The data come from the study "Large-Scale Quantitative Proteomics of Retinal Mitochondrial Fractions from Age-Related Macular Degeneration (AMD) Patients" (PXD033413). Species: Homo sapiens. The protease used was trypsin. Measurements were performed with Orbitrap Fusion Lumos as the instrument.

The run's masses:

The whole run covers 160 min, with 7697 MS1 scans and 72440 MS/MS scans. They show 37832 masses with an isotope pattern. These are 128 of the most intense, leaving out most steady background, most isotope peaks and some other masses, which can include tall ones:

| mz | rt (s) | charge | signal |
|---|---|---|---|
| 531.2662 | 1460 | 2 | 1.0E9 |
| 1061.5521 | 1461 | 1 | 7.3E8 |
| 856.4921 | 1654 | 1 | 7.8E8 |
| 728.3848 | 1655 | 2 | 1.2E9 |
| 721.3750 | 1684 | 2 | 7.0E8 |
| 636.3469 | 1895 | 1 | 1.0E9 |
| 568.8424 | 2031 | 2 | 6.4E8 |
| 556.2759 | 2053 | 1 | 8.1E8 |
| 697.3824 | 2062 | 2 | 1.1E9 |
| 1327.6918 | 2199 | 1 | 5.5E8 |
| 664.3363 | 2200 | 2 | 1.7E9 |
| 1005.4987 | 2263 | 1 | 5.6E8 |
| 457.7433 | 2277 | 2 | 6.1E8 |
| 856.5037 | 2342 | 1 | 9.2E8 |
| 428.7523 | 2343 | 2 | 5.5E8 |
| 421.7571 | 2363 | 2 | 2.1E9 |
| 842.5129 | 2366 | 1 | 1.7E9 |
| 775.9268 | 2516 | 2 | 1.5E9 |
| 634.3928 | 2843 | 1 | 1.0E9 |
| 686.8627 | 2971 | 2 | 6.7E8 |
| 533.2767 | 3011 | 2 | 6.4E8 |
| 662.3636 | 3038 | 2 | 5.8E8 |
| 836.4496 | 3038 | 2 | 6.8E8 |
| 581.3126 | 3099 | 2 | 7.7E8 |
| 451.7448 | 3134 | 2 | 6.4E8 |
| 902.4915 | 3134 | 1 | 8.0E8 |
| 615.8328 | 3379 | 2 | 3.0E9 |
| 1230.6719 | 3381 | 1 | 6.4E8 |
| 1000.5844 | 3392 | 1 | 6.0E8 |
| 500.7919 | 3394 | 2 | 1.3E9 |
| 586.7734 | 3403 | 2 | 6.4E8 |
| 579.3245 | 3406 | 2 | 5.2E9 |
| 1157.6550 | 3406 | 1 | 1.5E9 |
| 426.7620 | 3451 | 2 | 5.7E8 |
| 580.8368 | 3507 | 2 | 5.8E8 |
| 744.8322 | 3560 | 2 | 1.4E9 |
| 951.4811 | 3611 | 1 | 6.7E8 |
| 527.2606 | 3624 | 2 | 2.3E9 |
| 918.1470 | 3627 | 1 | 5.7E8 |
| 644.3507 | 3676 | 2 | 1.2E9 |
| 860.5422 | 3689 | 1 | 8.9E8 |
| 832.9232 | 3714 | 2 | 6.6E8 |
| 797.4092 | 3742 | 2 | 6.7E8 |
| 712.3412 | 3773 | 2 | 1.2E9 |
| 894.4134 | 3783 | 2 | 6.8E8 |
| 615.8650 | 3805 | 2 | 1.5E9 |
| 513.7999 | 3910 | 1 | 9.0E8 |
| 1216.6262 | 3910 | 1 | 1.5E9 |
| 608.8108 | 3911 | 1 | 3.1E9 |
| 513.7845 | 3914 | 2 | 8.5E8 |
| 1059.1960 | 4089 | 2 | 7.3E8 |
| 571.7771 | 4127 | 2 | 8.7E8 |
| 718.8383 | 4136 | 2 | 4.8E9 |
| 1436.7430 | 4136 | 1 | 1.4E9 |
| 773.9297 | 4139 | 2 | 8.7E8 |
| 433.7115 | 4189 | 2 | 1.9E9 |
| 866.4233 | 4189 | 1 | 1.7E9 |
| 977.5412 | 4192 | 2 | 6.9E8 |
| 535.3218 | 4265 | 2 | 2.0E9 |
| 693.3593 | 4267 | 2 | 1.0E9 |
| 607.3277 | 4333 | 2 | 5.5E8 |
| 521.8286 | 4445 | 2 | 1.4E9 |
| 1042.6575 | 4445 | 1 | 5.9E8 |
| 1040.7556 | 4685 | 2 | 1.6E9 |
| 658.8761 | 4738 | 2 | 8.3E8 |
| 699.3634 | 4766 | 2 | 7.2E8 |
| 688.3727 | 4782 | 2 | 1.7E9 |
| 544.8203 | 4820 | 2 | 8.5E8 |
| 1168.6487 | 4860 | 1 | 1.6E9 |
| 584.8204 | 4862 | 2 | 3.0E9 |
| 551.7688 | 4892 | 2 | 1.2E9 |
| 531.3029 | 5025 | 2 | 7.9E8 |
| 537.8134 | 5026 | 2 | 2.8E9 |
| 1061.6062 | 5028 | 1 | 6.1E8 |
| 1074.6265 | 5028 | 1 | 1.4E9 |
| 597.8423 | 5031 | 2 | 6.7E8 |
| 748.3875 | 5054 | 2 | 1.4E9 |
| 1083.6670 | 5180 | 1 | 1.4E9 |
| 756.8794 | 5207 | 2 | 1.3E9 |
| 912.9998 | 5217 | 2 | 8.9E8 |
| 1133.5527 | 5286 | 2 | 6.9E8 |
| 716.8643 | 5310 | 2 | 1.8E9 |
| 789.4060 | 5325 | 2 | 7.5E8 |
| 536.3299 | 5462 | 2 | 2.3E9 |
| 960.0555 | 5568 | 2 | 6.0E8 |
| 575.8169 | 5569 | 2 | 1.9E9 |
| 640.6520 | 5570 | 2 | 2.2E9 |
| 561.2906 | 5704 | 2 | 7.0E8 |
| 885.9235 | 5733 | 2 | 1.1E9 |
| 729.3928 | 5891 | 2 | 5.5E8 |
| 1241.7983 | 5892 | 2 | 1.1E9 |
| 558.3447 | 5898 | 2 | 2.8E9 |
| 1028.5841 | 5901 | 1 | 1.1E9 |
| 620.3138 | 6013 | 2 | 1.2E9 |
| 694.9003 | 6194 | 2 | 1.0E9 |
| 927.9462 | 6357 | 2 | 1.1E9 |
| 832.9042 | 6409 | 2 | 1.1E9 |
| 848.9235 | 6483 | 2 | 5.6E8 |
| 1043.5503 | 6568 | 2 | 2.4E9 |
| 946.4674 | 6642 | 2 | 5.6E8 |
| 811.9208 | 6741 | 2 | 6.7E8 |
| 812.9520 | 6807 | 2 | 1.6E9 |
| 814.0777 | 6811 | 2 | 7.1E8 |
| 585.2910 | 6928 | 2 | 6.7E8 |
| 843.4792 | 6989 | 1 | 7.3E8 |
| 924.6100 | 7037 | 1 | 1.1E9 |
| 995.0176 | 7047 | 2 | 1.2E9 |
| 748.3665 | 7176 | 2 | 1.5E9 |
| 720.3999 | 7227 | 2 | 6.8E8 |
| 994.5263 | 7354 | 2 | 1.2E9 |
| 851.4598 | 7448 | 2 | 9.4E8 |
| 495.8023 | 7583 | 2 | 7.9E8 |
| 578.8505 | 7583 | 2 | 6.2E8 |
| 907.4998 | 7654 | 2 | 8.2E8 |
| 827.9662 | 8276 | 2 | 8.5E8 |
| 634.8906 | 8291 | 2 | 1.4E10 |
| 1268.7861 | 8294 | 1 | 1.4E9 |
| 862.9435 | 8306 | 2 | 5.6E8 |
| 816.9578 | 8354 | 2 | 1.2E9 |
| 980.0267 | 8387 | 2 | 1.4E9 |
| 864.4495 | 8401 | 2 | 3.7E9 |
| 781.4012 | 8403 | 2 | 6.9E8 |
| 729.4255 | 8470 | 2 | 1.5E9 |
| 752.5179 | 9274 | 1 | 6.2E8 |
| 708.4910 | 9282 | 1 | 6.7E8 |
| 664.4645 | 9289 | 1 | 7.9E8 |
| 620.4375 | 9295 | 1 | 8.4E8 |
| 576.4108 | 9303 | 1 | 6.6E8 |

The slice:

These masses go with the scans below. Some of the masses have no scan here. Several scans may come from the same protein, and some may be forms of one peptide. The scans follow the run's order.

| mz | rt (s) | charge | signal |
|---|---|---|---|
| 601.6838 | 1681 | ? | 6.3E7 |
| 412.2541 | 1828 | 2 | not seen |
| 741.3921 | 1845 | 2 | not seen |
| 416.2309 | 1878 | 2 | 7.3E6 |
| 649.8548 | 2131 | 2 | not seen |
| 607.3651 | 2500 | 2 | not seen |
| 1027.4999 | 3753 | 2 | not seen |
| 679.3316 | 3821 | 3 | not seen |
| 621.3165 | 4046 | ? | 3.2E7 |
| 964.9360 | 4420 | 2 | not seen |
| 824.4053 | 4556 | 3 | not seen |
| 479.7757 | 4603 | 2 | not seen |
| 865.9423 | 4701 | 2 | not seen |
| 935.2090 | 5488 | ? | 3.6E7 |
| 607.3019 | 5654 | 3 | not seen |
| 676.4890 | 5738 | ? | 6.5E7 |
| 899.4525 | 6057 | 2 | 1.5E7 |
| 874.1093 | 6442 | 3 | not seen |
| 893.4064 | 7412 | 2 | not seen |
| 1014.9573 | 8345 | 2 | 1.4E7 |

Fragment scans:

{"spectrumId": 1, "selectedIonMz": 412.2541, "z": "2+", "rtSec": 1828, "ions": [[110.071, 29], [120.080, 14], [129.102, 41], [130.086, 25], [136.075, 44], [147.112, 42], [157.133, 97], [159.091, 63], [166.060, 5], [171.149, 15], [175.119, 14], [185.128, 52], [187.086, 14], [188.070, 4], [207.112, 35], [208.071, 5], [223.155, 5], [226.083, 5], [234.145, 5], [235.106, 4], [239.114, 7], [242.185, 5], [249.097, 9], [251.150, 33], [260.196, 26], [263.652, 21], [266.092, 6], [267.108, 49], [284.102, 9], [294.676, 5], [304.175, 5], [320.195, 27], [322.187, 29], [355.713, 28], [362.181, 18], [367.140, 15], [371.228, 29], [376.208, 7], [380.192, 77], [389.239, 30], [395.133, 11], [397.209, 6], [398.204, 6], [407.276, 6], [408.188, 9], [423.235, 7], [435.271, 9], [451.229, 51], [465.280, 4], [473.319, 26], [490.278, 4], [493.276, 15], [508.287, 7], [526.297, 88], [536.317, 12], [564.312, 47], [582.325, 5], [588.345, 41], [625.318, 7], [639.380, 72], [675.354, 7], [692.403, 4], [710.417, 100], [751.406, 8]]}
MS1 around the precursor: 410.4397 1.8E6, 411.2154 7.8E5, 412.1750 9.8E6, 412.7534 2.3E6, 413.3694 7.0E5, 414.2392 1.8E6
First choice: LALHELK (high, 99%)
From: GTP:AMP phosphotransferase AK3, mitochondrial (AK3, Q9UIJ7)
Fragment ions: imm H at 110.071, y(1)-H2O at 129.102, y(1)-NH3 at 130.086, y(1) at 147.112, a(2) at 157.133, b(2) at 185.128, internal-LH-CO at 223.155, internal-HE-CO at 239.114, y(2)-H2O at 242.185, internal-HE-H2O at 249.097, internal-LH at 251.150, y(2) at 260.196, y(4)++ at 263.652, internal-HE at 267.108, y(5)++ at 320.195, internal-ALH at 322.187, y(6)++ at 355.713, internal-LHE-H2O at 362.181, y(3)-H2O at 371.228, internal-LHE at 380.192, y(3) at 389.239, a(4) at 407.276, b(4) at 435.271, internal-ALHE at 451.229, internal-LHEL at 493.276, y(4)-H2O at 508.287, y(4) at 526.297, a(5) at 536.317, b(5) at 564.312, y(5) at 639.380, y(6)-H2O at 692.403, y(6) at 710.417

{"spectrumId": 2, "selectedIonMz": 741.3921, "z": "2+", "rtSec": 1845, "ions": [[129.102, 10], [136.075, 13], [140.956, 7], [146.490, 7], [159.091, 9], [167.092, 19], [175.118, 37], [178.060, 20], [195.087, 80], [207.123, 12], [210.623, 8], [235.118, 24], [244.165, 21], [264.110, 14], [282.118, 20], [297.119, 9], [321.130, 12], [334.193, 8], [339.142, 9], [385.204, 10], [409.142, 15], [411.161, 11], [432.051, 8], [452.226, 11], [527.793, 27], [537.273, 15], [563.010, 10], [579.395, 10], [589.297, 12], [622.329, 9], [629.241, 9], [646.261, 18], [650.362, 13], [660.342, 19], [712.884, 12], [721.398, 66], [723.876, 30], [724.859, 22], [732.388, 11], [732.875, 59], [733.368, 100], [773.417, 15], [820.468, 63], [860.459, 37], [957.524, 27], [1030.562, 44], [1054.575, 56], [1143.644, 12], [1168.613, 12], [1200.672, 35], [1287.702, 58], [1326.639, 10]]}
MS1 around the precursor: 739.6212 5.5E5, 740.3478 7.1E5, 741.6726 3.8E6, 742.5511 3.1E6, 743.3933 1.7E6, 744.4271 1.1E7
First choice: GHSGLGLSLAGNKDR (high, 99%)
From: Multiple PDZ domain protein (MPDZ, O75970)
Fragment ions: a(2) at 167.092, y(1) at 175.118, b(2) at 195.087, b(3)-H2O at 264.110, b(3) at 282.118, b(4)-H2O at 321.130, b(4) at 339.142, b(5) at 452.226, y(5) at 589.297, b(7) at 622.329, y(6) at 660.342, y(14)++ at 712.884, prec-H2O++ at 732.388, prec-NH3++ at 732.875, y(7) at 773.417, y(8) at 860.459, y(10) at 1030.562, y(11) at 1143.644, y(12) at 1200.672, y(13) at 1287.702
Probable second peptide in the scan: QADNPHVALYQAR (2+, m/z 741.87): y(4) at 537.273, y(5) at 650.362, y(6) at 721.398, y(7) at 820.468, y(8) at 957.524, y(9) at 1054.575, y(10) at 1168.613

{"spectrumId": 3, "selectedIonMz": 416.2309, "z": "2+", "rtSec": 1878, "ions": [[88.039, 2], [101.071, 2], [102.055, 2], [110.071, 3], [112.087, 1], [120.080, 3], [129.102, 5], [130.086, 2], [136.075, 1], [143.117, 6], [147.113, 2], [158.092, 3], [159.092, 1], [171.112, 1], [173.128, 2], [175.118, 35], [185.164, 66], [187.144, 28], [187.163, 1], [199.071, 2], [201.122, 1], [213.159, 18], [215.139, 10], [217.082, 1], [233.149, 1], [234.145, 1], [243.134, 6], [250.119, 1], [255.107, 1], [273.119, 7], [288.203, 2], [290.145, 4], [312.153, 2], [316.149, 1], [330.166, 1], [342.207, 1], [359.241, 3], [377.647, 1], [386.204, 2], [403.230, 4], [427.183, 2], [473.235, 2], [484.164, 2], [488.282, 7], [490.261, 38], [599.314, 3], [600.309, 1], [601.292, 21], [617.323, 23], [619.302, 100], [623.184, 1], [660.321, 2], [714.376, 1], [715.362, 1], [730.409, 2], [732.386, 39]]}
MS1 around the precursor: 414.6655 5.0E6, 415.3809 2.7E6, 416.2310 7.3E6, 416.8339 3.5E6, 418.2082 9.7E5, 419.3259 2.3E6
First choice: VLESLDR (high, 99%)
From: BRI3-binding protein (BRI3BP, Q8WY22)
Fragment ions: imm D at 88.039, imm E at 102.055, imm R-NH3 at 112.087, y(1)-NH3 at 158.092, internal-SL-CO at 173.128, y(1) at 175.118, a(2) at 185.164, internal-ES-H2O at 199.071, internal-SL at 201.122, b(2) at 213.159, internal-LE-CO at 215.139, internal-ES at 217.082, internal-LE at 243.134, y(2)-NH3 at 273.119, y(2) at 290.145, internal-LES-H2O at 312.153, internal-SLD at 316.149, internal-LES at 330.166, y(3)-NH3 at 386.204, y(3) at 403.230, y(4)-NH3 at 473.235, y(4) at 490.261, y(5)-H2O at 601.292, y(5) at 619.302, y(6)-H2O at 714.376, y(6)-NH3 at 715.362, y(6) at 732.386

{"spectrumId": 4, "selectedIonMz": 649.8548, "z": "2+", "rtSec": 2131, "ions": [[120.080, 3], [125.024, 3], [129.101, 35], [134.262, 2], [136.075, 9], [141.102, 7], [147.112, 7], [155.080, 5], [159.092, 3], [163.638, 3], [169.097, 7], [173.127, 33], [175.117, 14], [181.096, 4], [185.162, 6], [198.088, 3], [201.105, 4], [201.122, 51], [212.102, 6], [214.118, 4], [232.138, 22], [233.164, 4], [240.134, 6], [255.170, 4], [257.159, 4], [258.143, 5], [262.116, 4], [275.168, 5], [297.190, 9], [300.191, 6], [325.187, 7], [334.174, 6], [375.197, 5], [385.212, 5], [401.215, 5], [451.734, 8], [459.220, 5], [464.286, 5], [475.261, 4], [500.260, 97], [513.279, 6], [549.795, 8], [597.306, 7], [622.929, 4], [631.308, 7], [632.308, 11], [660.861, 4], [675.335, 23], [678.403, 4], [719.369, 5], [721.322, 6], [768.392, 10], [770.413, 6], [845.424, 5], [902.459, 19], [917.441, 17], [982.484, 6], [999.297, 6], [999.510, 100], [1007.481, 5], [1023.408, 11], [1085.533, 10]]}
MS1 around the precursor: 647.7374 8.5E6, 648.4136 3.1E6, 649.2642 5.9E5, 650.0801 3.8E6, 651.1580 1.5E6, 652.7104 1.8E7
First choice: SLVPGGIAEKDGR (high, 99%)
From: Multiple PDZ domain protein (MPDZ, O75970)
Fragment ions: internal-PG at 155.080, a(2) at 173.127, y(1) at 175.117, b(2) at 201.122, internal-PGG at 212.102, y(2) at 232.138, internal-EK-H2O at 240.134, internal-EK at 258.143, b(3) at 300.191, internal-PGGI at 325.187, y(9)++ at 451.734, y(4) at 475.261, y(10)++ at 500.260, y(11)++ at 549.795, y(6) at 675.335, y(7)-H2O at 770.413, y(9) at 902.459, y(10)-NH3 at 982.484, y(10) at 999.510

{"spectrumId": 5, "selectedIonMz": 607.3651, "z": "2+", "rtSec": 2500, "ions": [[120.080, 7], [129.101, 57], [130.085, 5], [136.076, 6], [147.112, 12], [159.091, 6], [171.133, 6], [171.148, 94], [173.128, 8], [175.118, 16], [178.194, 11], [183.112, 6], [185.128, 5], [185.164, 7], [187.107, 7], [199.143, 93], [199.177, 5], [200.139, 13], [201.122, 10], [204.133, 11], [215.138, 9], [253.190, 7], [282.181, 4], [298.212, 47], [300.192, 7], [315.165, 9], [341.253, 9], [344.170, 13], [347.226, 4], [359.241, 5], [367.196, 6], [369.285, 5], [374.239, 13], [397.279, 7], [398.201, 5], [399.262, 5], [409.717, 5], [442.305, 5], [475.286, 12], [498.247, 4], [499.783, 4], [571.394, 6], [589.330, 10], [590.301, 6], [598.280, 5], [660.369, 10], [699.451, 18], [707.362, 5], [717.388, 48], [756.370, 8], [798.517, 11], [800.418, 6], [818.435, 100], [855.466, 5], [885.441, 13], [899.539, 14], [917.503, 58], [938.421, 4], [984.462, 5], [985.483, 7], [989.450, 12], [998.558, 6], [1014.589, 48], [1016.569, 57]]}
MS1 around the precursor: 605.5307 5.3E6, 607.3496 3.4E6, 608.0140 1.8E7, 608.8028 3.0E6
First choice: AKDTVQLVIAR (fairly high, 90%)
From: Multiple PDZ domain protein (MPDZ, O75970)
Fragment ions: y(1) at 175.118, b(2)-NH3 at 183.112, b(2) at 200.139, b(3) at 315.165, y(3) at 359.241, b(4)-H2O at 398.201, b(5)-NH3 at 498.247, y(5) at 571.394, y(6) at 699.451, y(7) at 798.517, y(9) at 1014.589
Probable second peptide in the scan: VVVVTGANTGIGK (2+, m/z 607.86): y(1) at 147.112, b(2) at 199.143, y(2) at 204.133, b(3) at 298.212, y(4) at 374.239, b(4) at 397.279, y(5) at 475.286, y(6) at 589.330, y(7) at 660.369, y(8) at 717.388, y(9) at 818.435, y(10) at 917.503, y(11) at 1016.569

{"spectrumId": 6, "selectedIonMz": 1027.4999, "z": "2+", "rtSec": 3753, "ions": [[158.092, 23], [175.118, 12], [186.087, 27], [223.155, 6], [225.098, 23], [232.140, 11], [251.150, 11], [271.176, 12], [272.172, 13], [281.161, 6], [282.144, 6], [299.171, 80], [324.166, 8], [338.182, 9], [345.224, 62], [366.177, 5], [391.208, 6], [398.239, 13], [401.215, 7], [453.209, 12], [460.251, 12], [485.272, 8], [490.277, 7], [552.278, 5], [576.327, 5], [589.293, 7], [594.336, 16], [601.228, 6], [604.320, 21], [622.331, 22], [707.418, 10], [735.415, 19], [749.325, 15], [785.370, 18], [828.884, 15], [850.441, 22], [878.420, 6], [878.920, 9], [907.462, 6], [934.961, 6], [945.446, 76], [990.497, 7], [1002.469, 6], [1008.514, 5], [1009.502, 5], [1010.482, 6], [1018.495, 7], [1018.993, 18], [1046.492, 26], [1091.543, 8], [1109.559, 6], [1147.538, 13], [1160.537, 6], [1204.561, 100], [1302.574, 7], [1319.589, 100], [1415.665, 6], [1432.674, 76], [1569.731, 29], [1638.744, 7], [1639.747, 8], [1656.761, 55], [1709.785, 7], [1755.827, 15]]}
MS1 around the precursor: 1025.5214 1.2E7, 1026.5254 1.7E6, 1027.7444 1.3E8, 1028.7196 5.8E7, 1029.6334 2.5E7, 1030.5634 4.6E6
First choice: NALVSHLDGTTPVC[+57.0215]EDIGR (high, 99%)
From: Cytochrome b-c1 complex subunit 1, mitochondrial (UQCRC1, P31930)
Fragment ions: a(2) at 158.092, y(1) at 175.118, b(2) at 186.087, internal-HL-CO at 223.155, internal-SH at 225.098, y(2) at 232.140, internal-HL at 251.150, a(3) at 271.176, b(3)-H2O at 281.161, b(3)-NH3 at 282.144, b(3) at 299.171, internal-VSH at 324.166, internal-SHL at 338.182, y(3) at 345.224, internal-HLD at 366.177, b(4) at 398.239, internal-SHLD at 453.209, y(4) at 460.251, b(5) at 485.272, y(5) at 589.293, a(6) at 594.336, internal-PVC[+57.0215]ED at 601.228, b(6)-H2O at 604.320, b(6) at 622.331, a(7) at 707.418, b(7) at 735.415, y(6) at 749.325, y(14)++ at 785.370, y(15)++ at 828.884, b(8) at 850.441, y(16)++ at 878.420, y(16)++ isotope at 878.920, b(9) at 907.462, y(17)++ at 934.961, y(8) at 945.446, b(10)-H2O at 990.497, b(10) at 1008.514, prec-H2O++ at 1018.495, prec-NH3++ at 1018.993, y(9) at 1046.492, b(11)-H2O at 1091.543, b(11) at 1109.559, y(10) at 1147.538, y(11) at 1204.561, y(12) at 1319.589, y(13) at 1432.674, y(14) at 1569.731, y(15)-H2O at 1638.744, y(15)-NH3 at 1639.747, y(15) at 1656.761, b(16) at 1709.785, y(16) at 1755.827

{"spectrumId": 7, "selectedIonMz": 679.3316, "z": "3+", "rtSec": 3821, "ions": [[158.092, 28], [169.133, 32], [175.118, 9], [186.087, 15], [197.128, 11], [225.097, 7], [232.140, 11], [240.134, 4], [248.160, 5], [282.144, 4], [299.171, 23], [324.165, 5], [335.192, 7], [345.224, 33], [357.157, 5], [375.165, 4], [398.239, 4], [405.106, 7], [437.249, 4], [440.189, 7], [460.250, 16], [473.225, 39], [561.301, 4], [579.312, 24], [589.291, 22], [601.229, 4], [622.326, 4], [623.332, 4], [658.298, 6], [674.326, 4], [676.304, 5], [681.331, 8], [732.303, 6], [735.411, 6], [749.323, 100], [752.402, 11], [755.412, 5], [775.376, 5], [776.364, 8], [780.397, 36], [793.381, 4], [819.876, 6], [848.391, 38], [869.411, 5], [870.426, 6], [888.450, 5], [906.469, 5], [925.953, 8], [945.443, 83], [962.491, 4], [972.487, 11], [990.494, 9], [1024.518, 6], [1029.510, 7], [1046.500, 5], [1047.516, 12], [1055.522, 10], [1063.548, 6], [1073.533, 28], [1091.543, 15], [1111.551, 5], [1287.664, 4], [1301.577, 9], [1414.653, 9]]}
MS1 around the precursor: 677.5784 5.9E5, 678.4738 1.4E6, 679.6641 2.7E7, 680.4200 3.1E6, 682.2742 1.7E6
Compared with scan 6, the neutral mass is about 18.01 Da lighter. Shared peaks include that scan's y(1), y(2), y(3), y(4), y(5), y(6), y(8) and y(9). Shifted by that mass, divided by the ion's charge: scan 6's b(10) to 990.494, b(11) to 1091.543, y(12) to 1301.577, y(13) to 1414.653, y(14)++ to 776.364.
First choice: NALVSHLD[-18.0106]GTTPVC[+57.0215]EDIGR (medium, 65%); NALVSHLDGT[-18.0106]TPVC[+57.0215]EDIGR (very low, 25%)
The doubt is over which residue is modified.
From: Cytochrome b-c1 complex subunit 1, mitochondrial (UQCRC1, P31930)
Fragment ions (top candidate): a(2) at 158.092, internal-PV-CO at 169.133, y(1) at 175.118, b(2) at 186.087, internal-PV at 197.128, internal-SH at 225.097, y(2) at 232.140, b(3)-NH3 at 282.144, b(3) at 299.171, internal-VSH at 324.165, y(3) at 345.224, internal-PVC[+57.0215] at 357.157, y(6)++ at 375.165, b(4) at 398.239, internal-C[+57.0215]ED at 405.106, internal-LVSH at 437.249, y(4) at 460.250, y(8)++ at 473.225, y(5) at 589.291, internal-PVC[+57.0215]ED at 601.229, b(6) at 622.326, y(6)-NH3 at 732.303, b(7) at 735.411, y(6) at 749.323, y(14)++ at 776.364, y(15)++ at 819.876, y(7) at 848.391, y(16)++ at 869.411, y(17)++ at 925.953, y(8) at 945.443, b(10)-H2O at 972.487, b(10) at 990.494, y(9) at 1046.500, a(11) at 1063.548, b(11)-H2O at 1073.533, b(11) at 1091.543, b(13) at 1287.664, y(12) at 1301.577, y(13) at 1414.653

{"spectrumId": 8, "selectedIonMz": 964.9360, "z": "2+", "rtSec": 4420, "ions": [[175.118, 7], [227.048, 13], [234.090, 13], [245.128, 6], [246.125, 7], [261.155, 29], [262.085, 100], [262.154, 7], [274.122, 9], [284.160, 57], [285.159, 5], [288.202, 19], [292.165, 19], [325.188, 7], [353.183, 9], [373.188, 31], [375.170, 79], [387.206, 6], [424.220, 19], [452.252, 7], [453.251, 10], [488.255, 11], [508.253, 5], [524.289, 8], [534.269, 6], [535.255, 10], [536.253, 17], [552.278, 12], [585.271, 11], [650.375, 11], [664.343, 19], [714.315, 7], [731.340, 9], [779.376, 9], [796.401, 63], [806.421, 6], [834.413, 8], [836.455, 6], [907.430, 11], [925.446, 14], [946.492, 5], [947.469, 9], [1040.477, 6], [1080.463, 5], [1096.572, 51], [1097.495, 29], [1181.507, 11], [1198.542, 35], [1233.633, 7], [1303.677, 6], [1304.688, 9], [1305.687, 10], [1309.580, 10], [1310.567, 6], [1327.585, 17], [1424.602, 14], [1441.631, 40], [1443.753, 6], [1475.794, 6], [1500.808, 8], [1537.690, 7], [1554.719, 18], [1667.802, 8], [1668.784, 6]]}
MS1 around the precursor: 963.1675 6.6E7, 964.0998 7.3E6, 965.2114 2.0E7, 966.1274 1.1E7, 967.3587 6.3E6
First choice: TC[+57.0215]LLNETGDEPFQYKN (high, 99%)
From: Glutamine synthetase (GLUL, P15104)
Fragment ions: a(2) at 234.090, internal-PF at 245.128, y(2) at 261.155, b(2) at 262.085, internal-C[+57.0215]L at 274.122, internal-YK at 292.165, internal-PFQ at 373.188, b(3) at 375.170, internal-C[+57.0215]LL at 387.206, y(3) at 424.220, b(4) at 488.255, y(4)-H2O at 534.269, y(4)-NH3 at 535.255, internal-PFQY at 536.253, y(4) at 552.278, b(5)-NH3 at 585.271, internal-PFQYK at 664.343, b(6)-NH3 at 714.315, b(6) at 731.340, y(6)-NH3 at 779.376, y(6) at 796.401, y(14)++ at 834.413, y(7)-H2O at 907.430, y(7) at 925.446, y(8) at 1040.477, y(9)-NH3 at 1080.463, y(9) at 1097.495, y(10)-NH3 at 1181.507, y(10) at 1198.542, y(11)-H2O at 1309.580, y(11)-NH3 at 1310.567, y(11) at 1327.585, y(12)-NH3 at 1424.602, y(12) at 1441.631, y(13)-NH3 at 1537.690, y(13) at 1554.719, y(14) at 1667.802

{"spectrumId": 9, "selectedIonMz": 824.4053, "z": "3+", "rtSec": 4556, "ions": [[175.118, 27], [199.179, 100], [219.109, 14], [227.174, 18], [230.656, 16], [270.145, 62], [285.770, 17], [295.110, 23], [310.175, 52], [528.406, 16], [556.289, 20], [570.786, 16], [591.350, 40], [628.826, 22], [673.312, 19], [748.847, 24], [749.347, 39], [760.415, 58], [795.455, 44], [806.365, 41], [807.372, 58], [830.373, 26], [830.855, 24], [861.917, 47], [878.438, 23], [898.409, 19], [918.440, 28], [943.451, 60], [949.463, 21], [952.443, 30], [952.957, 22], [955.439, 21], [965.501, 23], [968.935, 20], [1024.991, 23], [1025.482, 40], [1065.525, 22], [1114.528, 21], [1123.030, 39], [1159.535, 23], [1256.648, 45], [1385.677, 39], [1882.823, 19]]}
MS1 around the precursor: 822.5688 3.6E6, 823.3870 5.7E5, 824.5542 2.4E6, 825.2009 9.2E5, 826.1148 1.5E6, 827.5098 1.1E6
First choice: LIDNISSREEIDHAEYYLYK (fairly high, 90%)
From: Small ribosomal subunit protein mS27 (MRPS27, Q92552)
Fragment ions: a(2) at 199.179, b(2) at 227.174, y(2) at 310.175, b(10)-NH3++ at 570.786, b(15)++ at 861.917, y(6) at 878.438, b(16)++ at 943.451, y(7) at 949.463, b(17)++ at 1024.991, y(17)++ at 1065.525, y(18)-NH3++ at 1114.528, y(18)++ at 1123.030, b(12) at 1385.677

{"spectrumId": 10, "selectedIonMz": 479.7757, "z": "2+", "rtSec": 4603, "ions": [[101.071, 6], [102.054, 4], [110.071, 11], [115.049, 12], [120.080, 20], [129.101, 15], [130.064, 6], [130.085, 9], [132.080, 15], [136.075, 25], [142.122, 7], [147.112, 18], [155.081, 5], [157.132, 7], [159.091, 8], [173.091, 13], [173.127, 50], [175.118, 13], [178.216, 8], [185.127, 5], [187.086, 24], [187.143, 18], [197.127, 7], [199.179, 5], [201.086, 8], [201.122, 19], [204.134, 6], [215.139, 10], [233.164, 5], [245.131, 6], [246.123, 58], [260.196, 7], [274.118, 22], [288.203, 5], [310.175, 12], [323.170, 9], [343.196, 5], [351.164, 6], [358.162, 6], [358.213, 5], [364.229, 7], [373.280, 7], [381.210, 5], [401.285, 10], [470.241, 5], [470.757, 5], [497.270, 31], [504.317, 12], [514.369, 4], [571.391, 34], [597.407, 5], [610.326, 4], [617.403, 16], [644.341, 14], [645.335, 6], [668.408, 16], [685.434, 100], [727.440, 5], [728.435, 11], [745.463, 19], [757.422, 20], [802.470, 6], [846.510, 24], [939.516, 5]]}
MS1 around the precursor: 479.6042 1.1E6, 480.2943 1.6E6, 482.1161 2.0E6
First choice: SWNGLILR (high, 99%)
From: Trafficking protein particle complex subunit 10 (TRAPPC10, P48553)
Fragment ions: imm W at 159.091, y(1) at 175.118, a(2) at 246.123, b(2) at 274.118, y(2) at 288.203, y(3) at 401.285, y(4) at 514.369, y(5) at 571.391, y(6)-NH3 at 668.408, y(6) at 685.434
Probable second peptide in the scan: LTQIMLLK (2+, m/z 480.30): y(1) at 147.112, b(2) at 215.139, y(2) at 260.196, b(3) at 343.196, y(3) at 373.280, y(4) at 504.317, y(5) at 617.403, y(6) at 745.463, y(7) at 846.510

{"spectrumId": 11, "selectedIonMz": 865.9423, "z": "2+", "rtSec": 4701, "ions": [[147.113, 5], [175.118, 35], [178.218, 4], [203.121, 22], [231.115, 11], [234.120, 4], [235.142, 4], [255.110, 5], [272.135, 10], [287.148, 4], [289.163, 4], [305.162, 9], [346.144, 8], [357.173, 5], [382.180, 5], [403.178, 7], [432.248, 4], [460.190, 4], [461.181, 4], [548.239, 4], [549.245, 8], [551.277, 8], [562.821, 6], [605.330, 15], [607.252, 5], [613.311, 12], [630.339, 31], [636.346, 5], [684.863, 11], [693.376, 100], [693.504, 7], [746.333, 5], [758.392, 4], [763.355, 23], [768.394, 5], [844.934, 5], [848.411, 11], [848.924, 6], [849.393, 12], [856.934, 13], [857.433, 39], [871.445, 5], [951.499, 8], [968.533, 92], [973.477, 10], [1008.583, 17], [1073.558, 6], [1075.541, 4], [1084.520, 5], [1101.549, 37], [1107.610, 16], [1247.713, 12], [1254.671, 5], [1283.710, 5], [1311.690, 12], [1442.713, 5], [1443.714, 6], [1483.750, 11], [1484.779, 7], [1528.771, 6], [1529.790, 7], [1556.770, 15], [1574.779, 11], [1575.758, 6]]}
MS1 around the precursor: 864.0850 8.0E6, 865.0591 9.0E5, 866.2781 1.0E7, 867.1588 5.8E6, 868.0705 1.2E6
First choice: MVDNFRPLQPLMNR (high, 99%)
From: Carbonic anhydrase 5B, mitochondrial (CA5B, Q9Y2D0)
Fragment ions: y(1) at 175.118, a(2) at 203.121, b(2) at 231.115, y(2)-NH3 at 272.135, y(2) at 289.163, b(3) at 346.144, y(3)-NH3 at 403.178, b(4) at 460.190, b(9)++ at 551.277, y(9)++ at 562.821, b(5) at 607.252, y(5)-NH3 at 613.311, y(5) at 630.339, y(10)++ at 636.346, y(11)-NH3++ at 684.863, y(11)++ at 693.376, b(6)-NH3 at 746.333, y(6) at 758.392, b(6) at 763.355, prec-H2O++ at 856.934, prec-NH3++ at 857.433, y(8)-NH3 at 951.499, y(8) at 968.533, b(8) at 973.477, a(9) at 1073.558, b(9)-NH3 at 1084.520, b(9) at 1101.549, y(9)-NH3 at 1107.610, y(10)-NH3 at 1254.671, b(11) at 1311.690, b(12) at 1442.713, b(12) isotope at 1443.714, y(12)-NH3 at 1483.750, a(13) at 1528.771, b(13) at 1556.770

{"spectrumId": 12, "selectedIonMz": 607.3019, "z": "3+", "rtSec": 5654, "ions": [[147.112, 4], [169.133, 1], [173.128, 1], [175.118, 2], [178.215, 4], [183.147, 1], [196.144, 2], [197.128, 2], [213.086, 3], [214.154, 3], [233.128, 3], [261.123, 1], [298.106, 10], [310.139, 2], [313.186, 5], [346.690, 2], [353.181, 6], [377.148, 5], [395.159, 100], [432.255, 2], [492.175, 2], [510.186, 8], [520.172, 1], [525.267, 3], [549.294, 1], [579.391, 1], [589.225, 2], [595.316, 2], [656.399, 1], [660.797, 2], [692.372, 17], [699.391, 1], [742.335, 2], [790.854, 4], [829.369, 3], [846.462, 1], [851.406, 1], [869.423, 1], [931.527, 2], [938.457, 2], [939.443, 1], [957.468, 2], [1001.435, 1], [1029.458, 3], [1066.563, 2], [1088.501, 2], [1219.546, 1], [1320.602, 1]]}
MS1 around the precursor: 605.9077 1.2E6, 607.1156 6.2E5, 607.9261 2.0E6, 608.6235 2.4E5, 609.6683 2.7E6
First choice: LPHWTSFC[+57.0215]VPYSAVR (fairly high, 90%)
From: Uncharacterized protein C15orf61 (C15orf61, A6NNL5)
Fragment ions: y(1) at 175.118, a(2) at 183.147, y(6)++ at 346.690, y(4) at 432.255, y(5) at 595.316, y(6) at 692.372, b(7) at 869.423, b(8) at 1029.458

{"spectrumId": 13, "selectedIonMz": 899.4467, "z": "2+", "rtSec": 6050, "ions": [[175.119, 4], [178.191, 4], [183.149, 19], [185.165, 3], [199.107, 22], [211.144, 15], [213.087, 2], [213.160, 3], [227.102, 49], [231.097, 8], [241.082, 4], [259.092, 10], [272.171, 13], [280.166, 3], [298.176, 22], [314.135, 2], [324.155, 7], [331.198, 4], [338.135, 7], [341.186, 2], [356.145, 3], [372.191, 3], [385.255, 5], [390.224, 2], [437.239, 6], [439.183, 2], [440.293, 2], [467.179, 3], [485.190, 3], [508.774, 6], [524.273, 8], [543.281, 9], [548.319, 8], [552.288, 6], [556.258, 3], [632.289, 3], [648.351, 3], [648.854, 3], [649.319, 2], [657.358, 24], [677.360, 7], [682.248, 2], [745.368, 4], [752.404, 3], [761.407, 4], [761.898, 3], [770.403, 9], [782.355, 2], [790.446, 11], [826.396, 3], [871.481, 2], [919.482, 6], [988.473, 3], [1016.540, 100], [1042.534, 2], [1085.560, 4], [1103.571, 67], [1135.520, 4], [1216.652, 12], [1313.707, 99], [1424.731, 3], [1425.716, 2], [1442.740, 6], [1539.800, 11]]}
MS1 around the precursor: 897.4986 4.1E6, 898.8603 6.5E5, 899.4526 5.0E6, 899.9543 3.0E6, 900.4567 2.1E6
First choice: EEPEPLSPELEYIPR (high, 99%)
From: Isoform 2 of Probable thioesterase PNKD (PNKD, Q8N490-2) (or a close relative)
Fragment ions: y(1) at 175.119, internal-PL-CO at 183.149, internal-EP-CO at 199.107, internal-PL at 211.144, internal-EP at 227.102, a(2) at 231.097, b(2)-H2O at 241.082, b(2) at 259.092, y(2) at 272.171, internal-PLS-H2O at 280.166, internal-PLS at 298.176, internal-SPE at 314.135, internal-PEP at 324.155, b(3)-H2O at 338.135, b(3) at 356.145, y(3) at 385.255, internal-PEPL at 437.239, b(4)-H2O at 467.179, b(4) at 485.190, y(8)++ at 508.774, internal-PEPLS at 524.273, y(9)-H2O++ at 543.281, y(4) at 548.319, y(9)++ at 552.288, internal-PELEY at 632.289, y(11)-H2O++ at 648.351, y(11)-H2O++ isotope at 648.854, y(11)++ at 657.358, y(5) at 677.360, y(13)-NH3++ at 761.898, y(13)++ at 770.403, b(7) at 782.355, y(6) at 790.446, y(7) at 919.482, y(8) at 1016.540, y(9)-H2O at 1085.560, y(9) at 1103.571, y(10) at 1216.652, y(11) at 1313.707, y(12)-H2O at 1424.731, y(12)-NH3 at 1425.716, y(12) at 1442.740, y(13) at 1539.800

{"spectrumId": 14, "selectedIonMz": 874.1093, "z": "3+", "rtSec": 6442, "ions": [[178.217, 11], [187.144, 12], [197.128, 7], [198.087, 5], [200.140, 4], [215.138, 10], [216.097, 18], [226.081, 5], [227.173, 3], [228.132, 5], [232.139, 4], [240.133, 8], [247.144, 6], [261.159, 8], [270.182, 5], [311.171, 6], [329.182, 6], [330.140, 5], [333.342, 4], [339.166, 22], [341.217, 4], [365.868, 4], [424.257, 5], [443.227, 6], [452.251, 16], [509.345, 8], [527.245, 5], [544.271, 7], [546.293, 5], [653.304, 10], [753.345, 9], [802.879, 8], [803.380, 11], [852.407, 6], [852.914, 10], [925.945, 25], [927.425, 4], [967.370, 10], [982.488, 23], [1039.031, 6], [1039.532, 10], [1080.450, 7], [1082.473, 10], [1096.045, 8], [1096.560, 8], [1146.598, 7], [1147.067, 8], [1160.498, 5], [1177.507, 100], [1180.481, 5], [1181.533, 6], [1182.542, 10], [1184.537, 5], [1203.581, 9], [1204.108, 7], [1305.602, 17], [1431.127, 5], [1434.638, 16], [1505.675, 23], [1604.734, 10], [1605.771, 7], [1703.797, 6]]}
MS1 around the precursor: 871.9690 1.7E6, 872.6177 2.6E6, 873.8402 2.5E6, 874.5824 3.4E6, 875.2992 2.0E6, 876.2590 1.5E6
First choice: LTNTNLLFVVAEKPLC[+57.0215]SQC[+57.0215]EAGR (high, 99%)
From: Voltage-dependent calcium channel subunit alpha-2/delta-2 (CACNA2D2, Q9NY47)
Fragment ions: a(2) at 187.144, b(2)-H2O at 197.128, internal-TN-H2O at 198.087, internal-NL-CO at 200.140, b(2) at 215.138, internal-TN at 216.097, internal-LL at 227.173, internal-NL at 228.132, y(2) at 232.139, internal-FV at 247.144, internal-LF at 261.159, internal-VVA at 270.182, b(3)-H2O at 311.171, b(3) at 329.182, internal-NTN at 330.140, internal-NLL at 341.217, b(5)-NH3 at 527.245, b(5) at 544.271, y(11)++ at 653.304, y(13)++ at 753.345, y(14)++ at 802.879, y(14)++ isotope at 803.380, y(15)++ at 852.407, y(15)++ isotope at 852.914, y(16)++ at 925.945, y(8) at 967.370, y(17)++ at 982.488, y(18)++ at 1039.031, y(18)++ isotope at 1039.532, y(9) at 1080.450, y(19)++ at 1096.045, y(10) at 1177.507, y(21)++ at 1203.581, y(11) at 1305.602, y(12) at 1434.638, y(13) at 1505.675, y(14) at 1604.734, y(15) at 1703.797

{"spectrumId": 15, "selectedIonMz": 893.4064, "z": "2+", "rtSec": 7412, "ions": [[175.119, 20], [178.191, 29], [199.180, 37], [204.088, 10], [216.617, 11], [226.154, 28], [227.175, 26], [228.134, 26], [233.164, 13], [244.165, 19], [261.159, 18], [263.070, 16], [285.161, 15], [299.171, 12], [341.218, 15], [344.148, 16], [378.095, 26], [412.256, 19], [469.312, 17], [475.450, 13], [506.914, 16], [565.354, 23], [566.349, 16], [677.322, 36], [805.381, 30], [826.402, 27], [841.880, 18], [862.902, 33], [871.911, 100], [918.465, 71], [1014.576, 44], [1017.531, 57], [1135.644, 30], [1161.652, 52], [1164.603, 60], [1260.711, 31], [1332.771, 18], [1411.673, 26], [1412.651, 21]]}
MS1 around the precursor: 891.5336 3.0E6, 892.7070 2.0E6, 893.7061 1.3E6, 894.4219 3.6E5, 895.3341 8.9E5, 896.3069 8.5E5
First choice: IDDMM[+15.9949]FVLQGQWMR (medium, 70%); IDDM[+15.9949]MFVLQGQWMR (very low, 25%)
The doubt is over which residue is modified.
From: Cytochrome b-c1 complex subunit 1, mitochondrial (UQCRC1, P31930)
Fragment ions (top candidate): y(1) at 175.119, internal-LQG at 299.171, internal-VLQ at 341.218, b(3) at 344.148, y(5) at 677.322, y(6) at 805.381, y(7) at 918.465, y(8) at 1017.531, y(9) at 1164.603

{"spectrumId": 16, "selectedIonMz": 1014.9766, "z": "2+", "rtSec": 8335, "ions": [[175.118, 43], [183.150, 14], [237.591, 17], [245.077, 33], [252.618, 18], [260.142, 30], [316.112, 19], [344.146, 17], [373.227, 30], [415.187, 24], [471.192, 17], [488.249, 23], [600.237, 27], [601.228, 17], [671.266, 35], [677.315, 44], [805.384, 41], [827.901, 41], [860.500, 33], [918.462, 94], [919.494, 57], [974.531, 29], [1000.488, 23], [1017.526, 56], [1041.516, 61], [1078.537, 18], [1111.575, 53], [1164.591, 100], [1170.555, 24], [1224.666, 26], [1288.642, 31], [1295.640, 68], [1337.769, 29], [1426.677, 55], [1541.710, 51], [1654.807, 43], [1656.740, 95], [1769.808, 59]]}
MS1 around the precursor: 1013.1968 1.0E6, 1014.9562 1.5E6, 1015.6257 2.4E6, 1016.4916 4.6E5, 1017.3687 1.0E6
First choice: MKIDDMMFVLQGQWMR (high, 99%)
From: Cytochrome b-c1 complex subunit 1, mitochondrial (UQCRC1, P31930)
Fragment ions: y(1) at 175.118, b(2) at 260.142, internal-IDD at 344.146, b(3) at 373.227, b(4) at 488.249, y(5) at 677.315, y(6) at 805.384, y(7) at 918.462, y(8)-NH3 at 1000.488, y(8) at 1017.526, y(9) at 1164.591, y(10) at 1295.640, y(11) at 1426.677, y(12) at 1541.710, y(13) at 1656.740, y(14) at 1769.808

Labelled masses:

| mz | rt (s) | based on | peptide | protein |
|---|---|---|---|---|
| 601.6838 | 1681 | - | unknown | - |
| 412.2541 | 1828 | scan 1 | LALHELK | AK3 |
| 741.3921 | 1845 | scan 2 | GHSGLGLSLAGNKDR | MPDZ |
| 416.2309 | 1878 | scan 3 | VLESLDR | BRI3BP |
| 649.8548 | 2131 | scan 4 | SLVPGGIAEKDGR | MPDZ |
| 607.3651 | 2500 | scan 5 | AKDTVQLVIAR | MPDZ |
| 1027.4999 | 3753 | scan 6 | NALVSHLDGTTPVC[+57.0215]EDIGR | UQCRC1 |
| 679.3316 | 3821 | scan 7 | NALVSHLD[-18.0106]GTTPVC[+57.0215]EDIGR (site uncertain) | UQCRC1 |
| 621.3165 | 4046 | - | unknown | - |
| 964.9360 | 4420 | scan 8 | TC[+57.0215]LLNETGDEPFQYKN | GLUL |
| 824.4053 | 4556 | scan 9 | LIDNISSREEIDHAEYYLYK | MRPS27 |
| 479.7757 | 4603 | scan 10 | SWNGLILR | TRAPPC10 |
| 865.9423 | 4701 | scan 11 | MVDNFRPLQPLMNR | CA5B |
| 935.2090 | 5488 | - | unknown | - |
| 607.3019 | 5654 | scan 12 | LPHWTSFC[+57.0215]VPYSAVR | C15orf61 |
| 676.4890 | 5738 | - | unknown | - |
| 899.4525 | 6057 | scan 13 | EEPEPLSPELEYIPR | PNKD (or a close relative) |
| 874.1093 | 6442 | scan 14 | LTNTNLLFVVAEKPLC[+57.0215]SQC[+57.0215]EAGR | CACNA2D2 |
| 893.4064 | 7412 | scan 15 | IDDMM[+15.9949]FVLQGQWMR (site uncertain) | UQCRC1 |
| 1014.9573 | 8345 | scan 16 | MKIDDMMFVLQGQWMR | UQCRC1 |

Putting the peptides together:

- Scans 2, 4 and 5: 3 peptides of Multiple PDZ domain protein (MPDZ, O75970). These scans cover residues 212-222, 732-744 and 1356-1370 of its 2070 residues.
- Scans 6, 7, 15 and 16: 3 peptides of Cytochrome b-c1 complex subunit 1, mitochondrial (UQCRC1, P31930). These scans cover residues 363-378 and 397-415 of its 480 residues.